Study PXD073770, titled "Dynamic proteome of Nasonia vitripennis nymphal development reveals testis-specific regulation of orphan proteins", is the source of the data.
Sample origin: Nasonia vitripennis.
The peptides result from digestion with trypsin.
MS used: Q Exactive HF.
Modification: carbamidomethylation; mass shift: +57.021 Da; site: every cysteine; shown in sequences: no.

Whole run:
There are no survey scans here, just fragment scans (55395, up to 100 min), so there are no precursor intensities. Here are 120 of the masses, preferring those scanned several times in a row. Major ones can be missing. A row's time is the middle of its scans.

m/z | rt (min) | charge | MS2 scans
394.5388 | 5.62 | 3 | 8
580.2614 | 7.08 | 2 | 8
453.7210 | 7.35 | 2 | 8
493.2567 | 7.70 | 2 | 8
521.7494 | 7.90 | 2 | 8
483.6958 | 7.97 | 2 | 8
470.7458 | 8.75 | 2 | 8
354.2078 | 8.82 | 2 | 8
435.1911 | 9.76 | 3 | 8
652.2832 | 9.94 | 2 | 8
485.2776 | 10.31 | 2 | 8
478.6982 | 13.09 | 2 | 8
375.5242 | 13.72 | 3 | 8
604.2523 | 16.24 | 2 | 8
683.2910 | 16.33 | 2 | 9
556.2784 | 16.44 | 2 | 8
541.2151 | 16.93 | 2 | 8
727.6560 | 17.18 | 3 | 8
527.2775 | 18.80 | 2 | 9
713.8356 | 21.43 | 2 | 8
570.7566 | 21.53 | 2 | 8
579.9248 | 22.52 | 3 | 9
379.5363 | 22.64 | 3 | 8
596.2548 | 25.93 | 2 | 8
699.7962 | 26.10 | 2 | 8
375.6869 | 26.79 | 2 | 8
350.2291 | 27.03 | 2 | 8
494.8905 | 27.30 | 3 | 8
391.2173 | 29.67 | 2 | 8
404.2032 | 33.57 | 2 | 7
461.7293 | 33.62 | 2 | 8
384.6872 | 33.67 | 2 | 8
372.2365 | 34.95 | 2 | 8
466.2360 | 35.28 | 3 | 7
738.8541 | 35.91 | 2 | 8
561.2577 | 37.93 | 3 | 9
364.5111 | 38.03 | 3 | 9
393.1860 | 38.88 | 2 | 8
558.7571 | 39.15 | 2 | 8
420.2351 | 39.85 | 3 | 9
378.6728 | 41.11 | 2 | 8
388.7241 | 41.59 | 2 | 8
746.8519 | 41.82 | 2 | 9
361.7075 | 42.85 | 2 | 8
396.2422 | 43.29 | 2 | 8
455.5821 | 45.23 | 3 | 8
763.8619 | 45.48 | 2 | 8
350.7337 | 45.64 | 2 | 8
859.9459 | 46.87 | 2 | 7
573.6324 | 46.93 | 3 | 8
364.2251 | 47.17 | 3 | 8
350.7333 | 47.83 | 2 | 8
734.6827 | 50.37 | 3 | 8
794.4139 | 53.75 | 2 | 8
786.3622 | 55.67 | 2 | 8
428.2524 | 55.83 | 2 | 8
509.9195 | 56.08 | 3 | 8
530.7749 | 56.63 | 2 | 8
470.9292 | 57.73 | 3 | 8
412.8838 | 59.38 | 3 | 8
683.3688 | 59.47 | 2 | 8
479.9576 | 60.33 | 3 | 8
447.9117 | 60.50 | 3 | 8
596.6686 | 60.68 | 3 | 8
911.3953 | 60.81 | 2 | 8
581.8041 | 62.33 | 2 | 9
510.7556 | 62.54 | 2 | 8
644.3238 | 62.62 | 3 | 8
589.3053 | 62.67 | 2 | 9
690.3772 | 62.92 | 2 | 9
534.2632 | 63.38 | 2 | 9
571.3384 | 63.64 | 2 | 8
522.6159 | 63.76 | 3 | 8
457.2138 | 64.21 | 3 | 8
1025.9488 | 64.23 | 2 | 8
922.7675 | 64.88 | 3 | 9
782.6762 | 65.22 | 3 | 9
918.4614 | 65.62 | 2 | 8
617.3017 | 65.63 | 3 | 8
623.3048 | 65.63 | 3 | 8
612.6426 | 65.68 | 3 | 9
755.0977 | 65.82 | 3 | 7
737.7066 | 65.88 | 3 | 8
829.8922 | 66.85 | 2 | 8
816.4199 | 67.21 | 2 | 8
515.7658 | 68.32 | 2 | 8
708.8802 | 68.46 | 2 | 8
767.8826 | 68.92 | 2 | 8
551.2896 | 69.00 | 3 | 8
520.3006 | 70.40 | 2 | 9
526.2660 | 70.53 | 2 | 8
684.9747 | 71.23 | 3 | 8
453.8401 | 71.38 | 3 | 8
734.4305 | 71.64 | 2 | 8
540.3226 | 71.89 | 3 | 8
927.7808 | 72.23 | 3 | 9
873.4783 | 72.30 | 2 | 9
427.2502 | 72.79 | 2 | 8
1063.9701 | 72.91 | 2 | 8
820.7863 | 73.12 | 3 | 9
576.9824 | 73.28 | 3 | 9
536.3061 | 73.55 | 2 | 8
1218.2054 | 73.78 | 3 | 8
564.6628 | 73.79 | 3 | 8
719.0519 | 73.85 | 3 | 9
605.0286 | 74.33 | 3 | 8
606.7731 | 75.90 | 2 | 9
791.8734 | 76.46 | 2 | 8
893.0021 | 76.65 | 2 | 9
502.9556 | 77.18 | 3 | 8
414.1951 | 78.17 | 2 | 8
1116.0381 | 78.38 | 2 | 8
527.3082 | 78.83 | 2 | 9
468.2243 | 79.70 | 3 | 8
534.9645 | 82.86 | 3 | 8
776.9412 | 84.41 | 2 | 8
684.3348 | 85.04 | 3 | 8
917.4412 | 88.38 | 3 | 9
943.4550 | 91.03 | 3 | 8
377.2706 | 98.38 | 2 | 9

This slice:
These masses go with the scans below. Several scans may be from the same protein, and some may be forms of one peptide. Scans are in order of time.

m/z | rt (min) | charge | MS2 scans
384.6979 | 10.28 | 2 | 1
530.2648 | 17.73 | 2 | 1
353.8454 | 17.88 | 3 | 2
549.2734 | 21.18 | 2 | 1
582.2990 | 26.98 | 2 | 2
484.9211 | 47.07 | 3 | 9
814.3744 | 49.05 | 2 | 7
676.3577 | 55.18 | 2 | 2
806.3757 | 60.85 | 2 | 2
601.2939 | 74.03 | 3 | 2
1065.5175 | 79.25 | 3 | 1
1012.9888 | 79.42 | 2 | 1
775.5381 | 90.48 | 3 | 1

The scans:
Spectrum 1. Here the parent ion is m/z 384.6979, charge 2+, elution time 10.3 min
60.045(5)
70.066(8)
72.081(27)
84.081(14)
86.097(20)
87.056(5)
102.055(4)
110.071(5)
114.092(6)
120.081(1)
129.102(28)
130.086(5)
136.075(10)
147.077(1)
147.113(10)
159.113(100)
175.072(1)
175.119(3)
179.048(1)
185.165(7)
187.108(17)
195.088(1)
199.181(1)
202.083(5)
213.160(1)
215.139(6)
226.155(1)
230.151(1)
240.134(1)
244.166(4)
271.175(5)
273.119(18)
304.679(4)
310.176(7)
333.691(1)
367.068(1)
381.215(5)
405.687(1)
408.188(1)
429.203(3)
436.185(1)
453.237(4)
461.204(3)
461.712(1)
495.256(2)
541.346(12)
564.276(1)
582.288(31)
Shortlist:
- SVSNAYK	0.99
Protein: Cytosol aminopeptidase domain-containing protein (A0A7M7M2T3)
Matched peaks:
60.045	a1
72.081	imm V
84.081	imm K-NH3
87.056	imm N
129.102	y1-H2O
130.086	y1-NH3
136.075	imm Y
147.113	y1
159.113	a2
187.108	b2
202.083	int SN
273.119	int SNA
310.176	y2
381.215	y3
436.185	int SNAY
495.256	y4
564.276	y5-H2O
582.288	y5

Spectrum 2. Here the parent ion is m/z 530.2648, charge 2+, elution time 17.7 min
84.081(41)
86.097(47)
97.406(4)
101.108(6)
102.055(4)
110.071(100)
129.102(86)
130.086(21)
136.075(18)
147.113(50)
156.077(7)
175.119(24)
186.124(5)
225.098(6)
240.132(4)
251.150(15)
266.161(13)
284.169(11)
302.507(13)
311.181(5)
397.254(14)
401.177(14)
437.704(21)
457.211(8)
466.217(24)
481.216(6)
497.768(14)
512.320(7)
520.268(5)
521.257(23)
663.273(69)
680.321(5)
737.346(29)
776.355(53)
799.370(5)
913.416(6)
Shortlist:
- REDFDLHK	0.99
Protein: Cytosol aminopeptidase domain-containing protein (A0A7M7M2T3)
Matched peaks:
84.081	imm K-NH3
86.097	imm L/I
101.108	imm K
102.055	imm E
110.071	imm H
129.102	y1-H2O
130.086	y1-NH3
147.113	y1
251.150	int LH
266.161	y2-H2O
284.169	y2
397.254	y3
401.177	b3
457.211	b7²⁺
521.257	precursor-H2O²⁺
663.273	b5
776.355	b6
913.416	b7

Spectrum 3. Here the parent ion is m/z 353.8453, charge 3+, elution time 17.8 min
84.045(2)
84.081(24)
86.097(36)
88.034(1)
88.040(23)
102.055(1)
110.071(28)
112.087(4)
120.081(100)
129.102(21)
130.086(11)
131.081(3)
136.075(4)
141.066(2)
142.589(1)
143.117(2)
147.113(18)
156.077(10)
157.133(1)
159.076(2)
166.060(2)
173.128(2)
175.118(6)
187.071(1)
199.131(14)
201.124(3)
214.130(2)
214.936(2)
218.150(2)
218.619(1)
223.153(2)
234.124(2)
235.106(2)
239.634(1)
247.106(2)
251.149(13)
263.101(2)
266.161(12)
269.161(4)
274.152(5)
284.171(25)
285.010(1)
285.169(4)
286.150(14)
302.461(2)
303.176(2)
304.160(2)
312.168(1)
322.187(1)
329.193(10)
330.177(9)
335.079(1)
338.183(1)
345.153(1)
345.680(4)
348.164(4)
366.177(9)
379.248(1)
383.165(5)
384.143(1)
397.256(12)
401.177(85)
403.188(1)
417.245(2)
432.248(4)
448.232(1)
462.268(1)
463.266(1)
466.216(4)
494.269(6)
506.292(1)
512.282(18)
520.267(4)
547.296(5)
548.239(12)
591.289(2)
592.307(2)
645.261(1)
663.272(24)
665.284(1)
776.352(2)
Same neutral mass as scan 2, in a different charge state and at about the same time. Recurring here: scan 2's b3, b5, b6, y1, y2 and y3.
Shortlist:
- REDFDLHK	0.99
Protein: Cytosol aminopeptidase domain-containing protein (A0A7M7M2T3)
Matched peaks:
84.045	imm E-H2O
84.081	imm K-NH3
86.097	imm L/I
88.040	imm D
102.055	imm E
110.071	imm H
112.087	imm R-NH3
120.081	imm F
129.102	y1-H2O
130.086	y1-NH3
142.589	y2²⁺
147.113	y1
199.131	y3²⁺
223.153	int LH-CO
235.106	int DF-CO
251.149	int LH
263.101	int DF
266.161	y2-H2O
284.171	y2
286.150	b2
330.177	y5²⁺
348.164	precursor-NH3³⁺
366.177	int DLH
383.165	b3-H2O
397.256	y3
401.177	b3
494.269	y4-H2O
512.282	y4
548.239	b4
645.261	b5-H2O
663.272	b5
776.352	b6

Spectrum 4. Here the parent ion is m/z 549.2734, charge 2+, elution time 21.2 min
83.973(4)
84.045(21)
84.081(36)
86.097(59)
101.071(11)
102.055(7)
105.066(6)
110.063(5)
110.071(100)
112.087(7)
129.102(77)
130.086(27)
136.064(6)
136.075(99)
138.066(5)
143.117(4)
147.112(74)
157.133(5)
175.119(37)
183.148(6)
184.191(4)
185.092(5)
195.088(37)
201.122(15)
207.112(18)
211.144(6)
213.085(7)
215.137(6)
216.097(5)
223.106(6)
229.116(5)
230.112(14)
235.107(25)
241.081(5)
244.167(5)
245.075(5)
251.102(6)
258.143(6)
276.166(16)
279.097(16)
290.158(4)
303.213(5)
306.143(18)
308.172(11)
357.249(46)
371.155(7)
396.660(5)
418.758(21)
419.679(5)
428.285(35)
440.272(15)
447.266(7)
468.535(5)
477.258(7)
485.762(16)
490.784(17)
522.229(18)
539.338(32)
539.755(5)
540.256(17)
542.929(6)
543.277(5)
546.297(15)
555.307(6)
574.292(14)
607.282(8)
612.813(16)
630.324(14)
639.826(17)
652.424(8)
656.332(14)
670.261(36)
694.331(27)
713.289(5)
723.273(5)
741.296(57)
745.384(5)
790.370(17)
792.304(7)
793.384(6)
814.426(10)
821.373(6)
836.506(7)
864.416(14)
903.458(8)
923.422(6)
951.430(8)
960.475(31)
Shortlist:
- HGLCSDAPLK	0.99
Protein: Cytosol aminopeptidase domain-containing protein (A0A7M7M2T3)
Matched peaks:
84.081	imm K-NH3
86.097	imm L/I
110.071	imm H
129.102	y1-H2O
130.086	y1-NH3
147.112	y1
195.088	b2
290.158	b3-H2O
308.172	b3
357.249	y3
371.155	b7²⁺
419.679	b8²⁺
428.285	y4
670.261	b6
741.296	b7
790.370	y7
903.458	y8
951.430	b9
960.475	y9
Likely also present: QEYDESGPSIVHRK/3 at m/z 548.94, with y2 303.213, y3 440.272, y4 539.338, y5 652.424, y7 836.506

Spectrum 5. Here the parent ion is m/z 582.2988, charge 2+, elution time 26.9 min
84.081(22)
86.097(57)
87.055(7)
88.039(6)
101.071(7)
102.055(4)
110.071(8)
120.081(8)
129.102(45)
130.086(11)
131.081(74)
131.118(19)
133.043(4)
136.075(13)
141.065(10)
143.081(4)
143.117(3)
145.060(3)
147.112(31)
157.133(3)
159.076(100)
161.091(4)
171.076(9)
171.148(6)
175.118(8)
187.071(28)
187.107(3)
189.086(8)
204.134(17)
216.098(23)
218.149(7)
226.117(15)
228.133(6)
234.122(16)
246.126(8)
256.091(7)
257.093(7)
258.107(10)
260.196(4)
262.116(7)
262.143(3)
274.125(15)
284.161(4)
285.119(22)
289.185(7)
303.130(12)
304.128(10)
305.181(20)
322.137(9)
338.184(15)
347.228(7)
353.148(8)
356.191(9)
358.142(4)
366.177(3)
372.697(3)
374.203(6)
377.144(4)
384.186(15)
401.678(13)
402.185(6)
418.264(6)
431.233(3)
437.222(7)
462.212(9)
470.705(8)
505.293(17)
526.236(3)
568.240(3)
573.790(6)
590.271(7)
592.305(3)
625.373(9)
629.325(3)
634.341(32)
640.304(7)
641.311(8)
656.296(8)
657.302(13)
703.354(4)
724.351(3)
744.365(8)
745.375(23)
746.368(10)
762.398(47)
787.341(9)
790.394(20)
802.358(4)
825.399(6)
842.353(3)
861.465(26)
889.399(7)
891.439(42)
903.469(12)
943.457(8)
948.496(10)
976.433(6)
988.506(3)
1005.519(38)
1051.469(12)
Shortlist:
- SAGSVQESLTGK	0.99
Protein: Cytosol aminopeptidase domain-containing protein (A0A7M7M2T3)
Matched peaks:
84.081	imm K-NH3
86.097	imm L/I
101.071	imm Q
102.055	imm E
129.102	y1-H2O
130.086	y1-NH3
131.081	a2
141.065	b2-H2O
145.060	int GS
147.112	y1
159.076	b2
187.107	y2-NH3
204.134	y2
216.098	b3
228.133	int VQ
258.107	int QE
285.119	b4-H2O
303.130	b4
305.181	y3
372.697	y7-H2O²⁺
384.186	b5-H2O
418.264	y4
431.233	y8²⁺
505.293	y5
573.790	precursor-NH3²⁺
634.341	y6
745.375	y7-NH3
762.398	y7
861.465	y8
948.496	y9
1005.519	y10

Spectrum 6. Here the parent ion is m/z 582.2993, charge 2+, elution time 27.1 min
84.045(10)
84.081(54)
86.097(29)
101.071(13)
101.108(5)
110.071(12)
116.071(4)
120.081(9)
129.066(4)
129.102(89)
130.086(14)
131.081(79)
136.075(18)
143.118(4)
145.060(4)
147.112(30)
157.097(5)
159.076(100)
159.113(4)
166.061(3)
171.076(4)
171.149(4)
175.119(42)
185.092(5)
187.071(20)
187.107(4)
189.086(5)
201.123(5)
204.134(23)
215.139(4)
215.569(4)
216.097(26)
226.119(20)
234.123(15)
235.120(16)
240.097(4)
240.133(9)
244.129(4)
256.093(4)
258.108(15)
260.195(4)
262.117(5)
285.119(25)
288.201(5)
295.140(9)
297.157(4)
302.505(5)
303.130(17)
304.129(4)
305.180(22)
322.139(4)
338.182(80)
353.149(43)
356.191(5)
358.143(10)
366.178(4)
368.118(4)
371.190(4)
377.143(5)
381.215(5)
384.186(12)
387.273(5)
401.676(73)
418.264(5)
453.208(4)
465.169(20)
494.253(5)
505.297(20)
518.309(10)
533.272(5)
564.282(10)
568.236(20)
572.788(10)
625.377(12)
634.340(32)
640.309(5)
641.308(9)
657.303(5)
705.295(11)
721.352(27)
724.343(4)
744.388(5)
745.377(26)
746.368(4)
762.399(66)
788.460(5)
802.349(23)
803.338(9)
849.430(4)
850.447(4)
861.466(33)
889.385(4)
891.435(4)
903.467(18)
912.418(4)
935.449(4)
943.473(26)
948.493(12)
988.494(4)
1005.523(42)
Same precursor as scan 5 and at about the same time. Recurring here: that scan's y3, y4, y5, y6, y7, y8, y9 and y10.
Shortlist:
- SAGSVQESLTGK	0.99
Protein: Cytosol aminopeptidase domain-containing protein (A0A7M7M2T3)
Matched peaks:
84.045	imm E-H2O
84.081	imm K-NH3
86.097	imm L/I
101.071	imm Q
101.108	imm K
129.102	y1-H2O
130.086	y1-NH3
131.081	a2
147.112	y1
159.076	b2
187.107	y2-NH3
204.134	y2
216.097	b3
226.119	int GSV-H2O
244.129	int GSV
285.119	b4-H2O
303.130	b4
305.180	y3
384.186	b5-H2O
418.264	y4
494.253	y10-H2O²⁺
505.297	y5
634.340	y6
744.388	y7-H2O
745.377	y7-NH3
762.399	y7
861.466	y8
948.493	y9
988.494	y10-NH3
1005.523	y10

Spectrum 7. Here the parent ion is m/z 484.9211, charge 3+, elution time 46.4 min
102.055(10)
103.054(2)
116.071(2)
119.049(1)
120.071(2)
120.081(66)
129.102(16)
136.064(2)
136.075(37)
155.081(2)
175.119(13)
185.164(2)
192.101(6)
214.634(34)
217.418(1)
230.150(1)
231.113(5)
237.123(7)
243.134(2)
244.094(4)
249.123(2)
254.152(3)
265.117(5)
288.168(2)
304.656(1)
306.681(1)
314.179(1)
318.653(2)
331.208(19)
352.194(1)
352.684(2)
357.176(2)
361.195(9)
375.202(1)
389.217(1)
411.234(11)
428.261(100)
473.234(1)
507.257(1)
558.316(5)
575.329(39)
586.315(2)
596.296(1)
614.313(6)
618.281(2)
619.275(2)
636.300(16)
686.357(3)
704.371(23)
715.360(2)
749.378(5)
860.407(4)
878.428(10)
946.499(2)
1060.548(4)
Shortlist: no peptide assigned

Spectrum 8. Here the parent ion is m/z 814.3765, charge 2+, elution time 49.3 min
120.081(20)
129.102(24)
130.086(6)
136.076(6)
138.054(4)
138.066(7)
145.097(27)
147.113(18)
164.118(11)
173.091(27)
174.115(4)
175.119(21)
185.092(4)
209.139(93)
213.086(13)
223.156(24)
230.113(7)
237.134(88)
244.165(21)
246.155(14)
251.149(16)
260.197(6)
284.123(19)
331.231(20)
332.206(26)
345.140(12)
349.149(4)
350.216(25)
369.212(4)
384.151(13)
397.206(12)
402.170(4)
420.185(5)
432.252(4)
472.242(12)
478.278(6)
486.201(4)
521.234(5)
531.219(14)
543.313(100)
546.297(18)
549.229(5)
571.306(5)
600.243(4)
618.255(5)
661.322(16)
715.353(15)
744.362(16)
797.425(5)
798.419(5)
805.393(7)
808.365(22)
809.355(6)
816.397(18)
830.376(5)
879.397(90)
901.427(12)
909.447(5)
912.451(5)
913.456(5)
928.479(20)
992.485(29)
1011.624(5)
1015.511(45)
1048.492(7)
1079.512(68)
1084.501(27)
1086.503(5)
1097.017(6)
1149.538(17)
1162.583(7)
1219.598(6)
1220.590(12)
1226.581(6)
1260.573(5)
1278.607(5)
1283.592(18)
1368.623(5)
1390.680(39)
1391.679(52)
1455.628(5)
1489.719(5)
Shortlist:
- TAGDGFSIAM[Oxidation]DNSVAR	0.99
Protein: Cytosol aminopeptidase domain-containing protein (A0A7M7M2T3)
Matched peaks:
120.081	imm F
145.097	a2
173.091	b2
175.119	y1
230.113	b3
246.155	y2
345.140	b4
384.151	b5-H2O
432.252	y4
521.234	a6
531.219	b6-H2O
546.297	y5
549.229	b6
618.255	b7-H2O
661.322	y6
744.362	y7-CH4SO
808.365	y7
879.397	y8
928.479	y9-CH4SO
992.485	y9
1015.511	y10-CH4SO
1079.512	y10
1162.583	y11-CH4SO
1219.598	y12-CH4SO
1226.581	y11
1283.592	y12
Likely also present: HVLQTFADGDPDALK/2 at m/z 813.91, with y1 147.113, b2 237.134, y2 260.197, y3 331.231, b3 350.216, b4 478.278, y5 543.313, b7 797.425, y9 901.427, b8 912.451, y10 1048.492, b10 1084.501, y11 1149.538, y13 1390.680

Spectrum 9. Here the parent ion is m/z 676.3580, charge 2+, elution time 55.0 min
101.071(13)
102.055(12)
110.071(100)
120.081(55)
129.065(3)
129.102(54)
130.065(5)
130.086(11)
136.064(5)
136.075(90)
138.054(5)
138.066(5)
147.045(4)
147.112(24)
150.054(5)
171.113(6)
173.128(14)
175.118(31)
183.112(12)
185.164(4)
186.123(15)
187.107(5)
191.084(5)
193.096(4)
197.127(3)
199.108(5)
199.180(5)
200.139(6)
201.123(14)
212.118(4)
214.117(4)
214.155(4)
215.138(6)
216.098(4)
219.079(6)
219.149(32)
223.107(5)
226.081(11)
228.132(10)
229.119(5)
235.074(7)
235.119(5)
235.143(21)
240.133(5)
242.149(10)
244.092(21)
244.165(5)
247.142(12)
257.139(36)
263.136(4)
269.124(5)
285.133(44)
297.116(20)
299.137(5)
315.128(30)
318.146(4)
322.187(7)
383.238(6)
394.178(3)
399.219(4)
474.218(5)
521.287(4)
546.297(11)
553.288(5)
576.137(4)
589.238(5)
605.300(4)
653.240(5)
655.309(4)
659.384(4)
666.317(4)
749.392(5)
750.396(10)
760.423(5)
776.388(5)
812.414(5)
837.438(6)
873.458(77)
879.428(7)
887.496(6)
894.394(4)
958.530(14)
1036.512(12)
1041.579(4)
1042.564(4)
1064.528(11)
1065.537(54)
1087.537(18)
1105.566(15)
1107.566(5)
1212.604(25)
Shortlist:
- FVM[Oxidation]ADILYHVK	0.99
Protein: Cytosol aminopeptidase domain-containing protein (A0A7M7M2T3)
Matched peaks:
110.071	imm H
120.081	imm F
129.102	y1-H2O
130.086	y1-NH3
136.075	imm Y
147.112	y1
219.149	a2
247.142	b2
318.146	int VM[Oxidation]A
383.238	y3
394.178	b3
521.287	y9-CH4SO²⁺
546.297	y4
553.288	y9²⁺
659.384	y5
887.496	y7
958.530	y8
1105.566	y9

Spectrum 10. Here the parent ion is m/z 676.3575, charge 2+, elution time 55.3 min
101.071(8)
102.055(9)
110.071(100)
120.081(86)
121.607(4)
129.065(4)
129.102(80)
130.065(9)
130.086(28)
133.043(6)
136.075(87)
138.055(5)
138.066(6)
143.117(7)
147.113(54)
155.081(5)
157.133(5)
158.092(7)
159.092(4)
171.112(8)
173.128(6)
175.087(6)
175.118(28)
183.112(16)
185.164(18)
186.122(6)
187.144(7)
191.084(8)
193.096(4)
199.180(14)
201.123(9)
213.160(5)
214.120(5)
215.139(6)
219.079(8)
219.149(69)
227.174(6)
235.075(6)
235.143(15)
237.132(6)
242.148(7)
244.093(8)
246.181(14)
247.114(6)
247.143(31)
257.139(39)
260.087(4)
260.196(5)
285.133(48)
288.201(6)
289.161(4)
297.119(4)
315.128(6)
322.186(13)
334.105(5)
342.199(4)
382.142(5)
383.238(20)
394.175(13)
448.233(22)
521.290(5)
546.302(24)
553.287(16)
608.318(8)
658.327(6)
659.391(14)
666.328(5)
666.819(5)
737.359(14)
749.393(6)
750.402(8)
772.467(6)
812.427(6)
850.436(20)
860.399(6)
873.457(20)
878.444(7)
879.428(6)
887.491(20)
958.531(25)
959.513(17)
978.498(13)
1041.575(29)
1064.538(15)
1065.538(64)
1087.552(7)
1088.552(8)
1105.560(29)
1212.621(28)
Same precursor as scan 9 and at about the same time. Shared peaks include scan 9's y1, y3, y4, y5, y7, y8, y9 and y9²⁺.
Shortlist:
- FVM[Oxidation]ADILYHVK	0.99
Protein: Cytosol aminopeptidase domain-containing protein (A0A7M7M2T3)
Matched peaks:
110.071	imm H
120.081	imm F
129.102	y1-H2O
130.086	y1-NH3
136.075	imm Y
147.113	y1
191.084	int M[Oxidation]A-CO
199.180	int IL-CO
219.079	int M[Oxidation]A
219.149	a2
227.174	int IL
237.132	int HV
246.181	y2
247.143	b2
334.105	int M[Oxidation]AD
342.199	int DIL
383.238	y3
394.175	b3
521.290	y9-CH4SO²⁺
546.302	y4
553.287	y9²⁺
659.391	y5
772.467	y6
887.491	y7
958.531	y8
1041.575	y9-CH4SO
1087.552	y9-H2O
1088.552	y9-NH3
1105.560	y9

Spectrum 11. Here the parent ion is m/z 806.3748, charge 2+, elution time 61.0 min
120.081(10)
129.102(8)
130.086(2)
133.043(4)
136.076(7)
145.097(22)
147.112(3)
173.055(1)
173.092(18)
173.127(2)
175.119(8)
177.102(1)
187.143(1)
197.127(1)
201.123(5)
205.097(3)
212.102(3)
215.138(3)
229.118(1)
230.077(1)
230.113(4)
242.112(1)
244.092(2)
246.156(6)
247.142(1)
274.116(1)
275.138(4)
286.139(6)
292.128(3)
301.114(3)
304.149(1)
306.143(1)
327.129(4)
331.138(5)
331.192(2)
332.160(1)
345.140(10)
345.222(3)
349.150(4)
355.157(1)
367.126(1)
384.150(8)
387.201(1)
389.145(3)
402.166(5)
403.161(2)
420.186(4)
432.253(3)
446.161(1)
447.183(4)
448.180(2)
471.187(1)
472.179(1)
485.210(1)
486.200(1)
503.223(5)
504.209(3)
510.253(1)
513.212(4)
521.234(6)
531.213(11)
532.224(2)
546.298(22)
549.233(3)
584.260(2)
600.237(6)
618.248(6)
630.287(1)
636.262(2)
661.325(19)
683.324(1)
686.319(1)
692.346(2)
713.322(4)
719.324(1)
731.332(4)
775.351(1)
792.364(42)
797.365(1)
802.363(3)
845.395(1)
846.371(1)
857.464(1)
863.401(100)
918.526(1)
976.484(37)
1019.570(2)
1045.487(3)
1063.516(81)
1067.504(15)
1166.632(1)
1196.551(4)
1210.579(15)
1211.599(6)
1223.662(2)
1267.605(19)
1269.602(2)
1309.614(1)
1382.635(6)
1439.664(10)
Relative to scan 8, this peptide measures about 16.00 Da lighter. Recurring here: that scan's b3, b4, b6, y1, y2, y4, y5 and y6. Moved by the same mass: scan 8's y7 to 792.364, y8 to 863.401, y9 to 976.484, y10 to 1063.516, y11 to 1210.579.
Shortlist:
- TAGDGFSIAMDNSVAR	0.99
Protein: Cytosol aminopeptidase domain-containing protein (A0A7M7M2T3)
Matched peaks:
120.081	imm F
145.097	a2
173.055	int GD
173.092	b2
173.127	int SI-CO
175.119	y1
177.102	int GF-CO
201.123	int SI
205.097	int GF
212.102	b3-H2O
230.077	int DN
230.113	b3
244.092	int AGD
246.156	y2
274.116	int GFS-H2O
292.128	int GFS
301.114	int AGDG
327.129	b4-H2O
345.140	b4
345.222	y3
384.150	b5-H2O
402.166	b5
432.253	y4
521.234	a6
531.213	b6-H2O
546.298	y5
549.233	b6
618.248	b7-H2O
636.262	b7
661.325	y6
731.332	b8-H2O
792.364	y7
797.365	precursor-H2O²⁺
802.363	b9-H2O
845.395	y8-H2O
846.371	y8-NH3
863.401	y8
976.484	y9
1063.516	y10
1210.579	y11
1267.605	y12
1382.635	y13
1439.664	y14

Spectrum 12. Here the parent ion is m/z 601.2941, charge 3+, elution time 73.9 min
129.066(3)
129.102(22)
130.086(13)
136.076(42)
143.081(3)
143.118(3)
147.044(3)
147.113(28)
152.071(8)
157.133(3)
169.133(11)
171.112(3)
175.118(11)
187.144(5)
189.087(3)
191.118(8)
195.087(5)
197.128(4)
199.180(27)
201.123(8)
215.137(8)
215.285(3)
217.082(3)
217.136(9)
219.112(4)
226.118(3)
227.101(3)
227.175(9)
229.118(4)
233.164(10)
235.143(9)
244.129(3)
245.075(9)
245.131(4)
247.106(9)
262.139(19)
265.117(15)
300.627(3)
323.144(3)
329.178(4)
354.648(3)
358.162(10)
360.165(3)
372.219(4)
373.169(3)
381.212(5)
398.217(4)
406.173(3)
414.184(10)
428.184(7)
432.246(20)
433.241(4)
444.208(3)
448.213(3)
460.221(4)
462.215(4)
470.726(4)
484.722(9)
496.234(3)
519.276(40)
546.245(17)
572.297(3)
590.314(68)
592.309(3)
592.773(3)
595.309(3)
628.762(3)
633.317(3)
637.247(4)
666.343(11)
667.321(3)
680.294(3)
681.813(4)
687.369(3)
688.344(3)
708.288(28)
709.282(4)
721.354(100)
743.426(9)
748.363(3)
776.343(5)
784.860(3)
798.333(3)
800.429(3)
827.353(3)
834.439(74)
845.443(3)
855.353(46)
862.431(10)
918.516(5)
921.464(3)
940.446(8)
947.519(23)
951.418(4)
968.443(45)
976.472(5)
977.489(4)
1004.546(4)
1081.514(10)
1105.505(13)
Shortlist:
- GHQGPCAFLIMASGLDK	0.99
Protein: Cytosol aminopeptidase domain-containing protein (A0A7M7M2T3)
Matched peaks:
129.102	y1-H2O
130.086	y1-NH3
143.118	int GL-CO
147.113	y1
171.112	int GL
191.118	int AF-CO
195.087	b2
199.180	int LI-CO
201.123	int LD-CO
217.136	int IM-CO
219.112	int AF
227.175	int LI
229.118	int LD
244.129	y2-H2O
245.131	int IM
262.139	y2
323.144	b3
329.178	int ASGL
354.648	b7²⁺
373.169	int SGLD
428.184	b8²⁺
432.246	y4
484.722	b9²⁺
519.276	y5
572.297	y6-H2O
590.314	y6
637.247	b6
680.294	a7
708.288	b7
721.354	y7
834.439	y8
855.353	b8
940.446	a9
947.519	y9
951.418	b9-NH3
968.443	b9
1081.514	b10

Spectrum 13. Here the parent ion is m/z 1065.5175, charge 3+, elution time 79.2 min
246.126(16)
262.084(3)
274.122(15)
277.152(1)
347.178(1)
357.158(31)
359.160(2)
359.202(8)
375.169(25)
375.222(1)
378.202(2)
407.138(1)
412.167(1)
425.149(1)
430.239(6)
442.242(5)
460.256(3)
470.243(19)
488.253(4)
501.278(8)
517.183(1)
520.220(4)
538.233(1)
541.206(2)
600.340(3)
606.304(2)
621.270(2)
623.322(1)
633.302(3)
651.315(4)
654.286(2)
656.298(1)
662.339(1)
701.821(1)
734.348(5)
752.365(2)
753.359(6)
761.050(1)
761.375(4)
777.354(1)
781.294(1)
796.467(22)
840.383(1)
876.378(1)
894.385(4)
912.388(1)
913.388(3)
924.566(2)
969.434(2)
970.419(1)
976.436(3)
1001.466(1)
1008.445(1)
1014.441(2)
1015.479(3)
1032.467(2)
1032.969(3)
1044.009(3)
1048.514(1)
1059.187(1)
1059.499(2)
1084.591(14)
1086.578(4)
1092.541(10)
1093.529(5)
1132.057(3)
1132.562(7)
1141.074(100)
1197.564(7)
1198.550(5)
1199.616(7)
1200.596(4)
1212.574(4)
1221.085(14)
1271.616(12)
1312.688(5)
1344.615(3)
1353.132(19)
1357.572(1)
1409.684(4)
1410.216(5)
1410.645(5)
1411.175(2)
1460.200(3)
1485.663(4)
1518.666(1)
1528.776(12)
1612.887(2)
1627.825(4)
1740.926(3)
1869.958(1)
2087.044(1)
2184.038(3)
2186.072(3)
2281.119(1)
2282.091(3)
Shortlist:
- CLTIYTCPPGCELVSELDCKPVVAAPSR selected as M+2	0.99
Protein: Cytosol aminopeptidase domain-containing protein (A0A7M7M2T3)
Matched peaks:
246.126	a2
262.084	int TC
274.122	b2
277.152	int IY
347.178	a3
357.158	b3-H2O
359.202	y3
375.169	b3
378.202	int TIY
407.138	int YTC-H2O
412.167	int CPPG
425.149	int YTC
430.239	y4
460.256	a4
470.243	b4-H2O
488.253	b4
501.278	y5
538.233	int IYTC
541.206	int PPGCE
600.340	y6
623.322	a5
633.302	b5-H2O
651.315	b5
654.286	int PPGCEL
734.348	b6-H2O
752.365	b6
796.467	y8
894.385	b7-H2O
912.388	b7
913.388	b7 M+1
924.566	y9
1044.009	y19²⁺
1084.591	y10
1092.541	y20²⁺
1132.057	y21-H2O²⁺
1132.562	y21-NH3²⁺
1141.074	y21²⁺
1199.616	y11
1212.574	y22-NH3²⁺
1221.085	y22²⁺
1271.616	y23²⁺
1312.688	y12
1344.615	y24-NH3²⁺
1353.132	y24²⁺
1409.684	y25²⁺
1460.200	y26²⁺
1528.776	y14
1627.825	y15
1740.926	y16
1869.958	y17
2087.044	y19
2184.038	y20
2281.119	y21

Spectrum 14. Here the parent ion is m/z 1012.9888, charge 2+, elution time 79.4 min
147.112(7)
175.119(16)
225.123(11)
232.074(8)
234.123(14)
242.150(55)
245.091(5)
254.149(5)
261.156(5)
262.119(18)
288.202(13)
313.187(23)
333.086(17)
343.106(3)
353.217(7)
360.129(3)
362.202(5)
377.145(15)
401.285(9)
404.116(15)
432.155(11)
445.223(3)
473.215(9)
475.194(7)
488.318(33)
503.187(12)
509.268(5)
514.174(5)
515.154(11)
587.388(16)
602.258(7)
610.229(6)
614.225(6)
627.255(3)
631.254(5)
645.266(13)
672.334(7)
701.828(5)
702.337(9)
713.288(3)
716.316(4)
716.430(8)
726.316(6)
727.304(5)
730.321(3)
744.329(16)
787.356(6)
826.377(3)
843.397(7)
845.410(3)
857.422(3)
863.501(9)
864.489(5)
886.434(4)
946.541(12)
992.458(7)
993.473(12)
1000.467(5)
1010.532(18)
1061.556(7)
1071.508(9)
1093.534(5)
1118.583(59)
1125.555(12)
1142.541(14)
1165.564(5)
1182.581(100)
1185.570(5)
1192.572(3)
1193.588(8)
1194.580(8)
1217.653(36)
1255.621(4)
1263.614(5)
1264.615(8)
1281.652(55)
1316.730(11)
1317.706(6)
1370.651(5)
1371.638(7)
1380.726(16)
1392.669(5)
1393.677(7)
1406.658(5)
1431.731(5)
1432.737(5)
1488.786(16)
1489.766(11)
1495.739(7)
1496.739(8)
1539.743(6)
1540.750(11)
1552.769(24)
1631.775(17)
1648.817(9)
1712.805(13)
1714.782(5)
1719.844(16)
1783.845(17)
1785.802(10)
Shortlist:
- LQACGDVVGDM[Oxidation]FEVSIIR	0.99
Protein: Cytosol aminopeptidase domain-containing protein (A0A7M7M2T3)
Matched peaks:
175.119	y1
225.123	b2-NH3
232.074	int AC
242.150	b2
288.202	y2
313.187	b3
333.086	int CGD
401.285	y3
432.155	int CGDV
445.223	a4
473.215	b4
488.318	y4
587.388	y5
627.255	b6-H2O
645.266	b6
716.430	y6
726.316	b7-H2O
727.304	b7-NH3
744.329	b7
826.377	b8-NH3
843.397	b8
863.501	y7
946.541	y8-CH4SO
1010.532	y8
1061.556	y9-CH4SO
1118.583	y10-CH4SO
1125.555	y9
1165.564	y10-NH3
1182.581	y10
1217.653	y11-CH4SO
1264.615	y11-NH3
1281.652	y11
1380.726	y12
1495.739	y13
1496.739	y13 M+1
1552.769	y14
1712.805	y15
1719.844	y16-CH4SO
1783.845	y16

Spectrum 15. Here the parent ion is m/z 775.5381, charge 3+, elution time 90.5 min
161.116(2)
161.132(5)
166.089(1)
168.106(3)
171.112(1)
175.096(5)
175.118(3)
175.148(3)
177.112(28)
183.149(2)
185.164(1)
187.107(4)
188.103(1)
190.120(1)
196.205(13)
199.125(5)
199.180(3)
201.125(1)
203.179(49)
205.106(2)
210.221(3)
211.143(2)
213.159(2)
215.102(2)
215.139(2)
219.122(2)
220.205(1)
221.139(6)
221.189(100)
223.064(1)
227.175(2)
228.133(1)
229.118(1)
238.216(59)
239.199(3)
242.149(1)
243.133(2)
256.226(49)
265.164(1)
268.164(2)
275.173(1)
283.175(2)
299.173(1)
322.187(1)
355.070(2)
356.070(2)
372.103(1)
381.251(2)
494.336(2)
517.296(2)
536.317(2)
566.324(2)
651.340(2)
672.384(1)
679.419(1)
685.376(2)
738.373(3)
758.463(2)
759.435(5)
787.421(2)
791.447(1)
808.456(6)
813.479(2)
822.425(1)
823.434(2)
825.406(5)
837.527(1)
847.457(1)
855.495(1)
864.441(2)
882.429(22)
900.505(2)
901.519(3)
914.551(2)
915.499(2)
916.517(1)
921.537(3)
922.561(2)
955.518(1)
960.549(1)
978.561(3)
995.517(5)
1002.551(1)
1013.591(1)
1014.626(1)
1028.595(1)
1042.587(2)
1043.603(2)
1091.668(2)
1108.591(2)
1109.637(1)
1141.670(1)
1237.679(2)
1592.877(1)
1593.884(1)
Shortlist: no confident match

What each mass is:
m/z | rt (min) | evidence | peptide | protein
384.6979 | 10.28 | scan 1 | SVSNAYK | Cytosol aminopeptidase domain-containing protein (A0A7M7M2T3)
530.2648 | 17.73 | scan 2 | REDFDLHK | Cytosol aminopeptidase domain-containing protein (A0A7M7M2T3)
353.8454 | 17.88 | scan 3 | REDFDLHK | Cytosol aminopeptidase domain-containing protein (A0A7M7M2T3)
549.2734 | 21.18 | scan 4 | HGLCSDAPLK | Cytosol aminopeptidase domain-containing protein (A0A7M7M2T3)
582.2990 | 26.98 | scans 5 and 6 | SAGSVQESLTGK | Cytosol aminopeptidase domain-containing protein (A0A7M7M2T3)
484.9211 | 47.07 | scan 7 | unlabelled | -
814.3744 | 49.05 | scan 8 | TAGDGFSIAM[Oxidation]DNSVAR | Cytosol aminopeptidase domain-containing protein (A0A7M7M2T3)
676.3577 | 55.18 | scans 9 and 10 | FVM[Oxidation]ADILYHVK | Cytosol aminopeptidase domain-containing protein (A0A7M7M2T3)
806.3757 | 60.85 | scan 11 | TAGDGFSIAMDNSVAR | Cytosol aminopeptidase domain-containing protein (A0A7M7M2T3)
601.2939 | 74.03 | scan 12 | GHQGPCAFLIMASGLDK | Cytosol aminopeptidase domain-containing protein (A0A7M7M2T3)
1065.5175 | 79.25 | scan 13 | CLTIYTCPPGCELVSELDCKPVVAAPSR selected as M+2 | Cytosol aminopeptidase domain-containing protein (A0A7M7M2T3)
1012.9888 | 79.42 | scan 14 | LQACGDVVGDM[Oxidation]FEVSIIR | Cytosol aminopeptidase domain-containing protein (A0A7M7M2T3)
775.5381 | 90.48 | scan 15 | unlabelled | -

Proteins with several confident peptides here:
- Scans 1, 2, 3, 4, 5, 6, 8, 9, 10, 11, 12, 13 and 14: 9 peptides of Cytosol aminopeptidase domain-containing protein (A0A7M7M2T3). These scans cover residues 424-434, 458-506, 528-554, 589-616 and 622-633 of its 659 residues.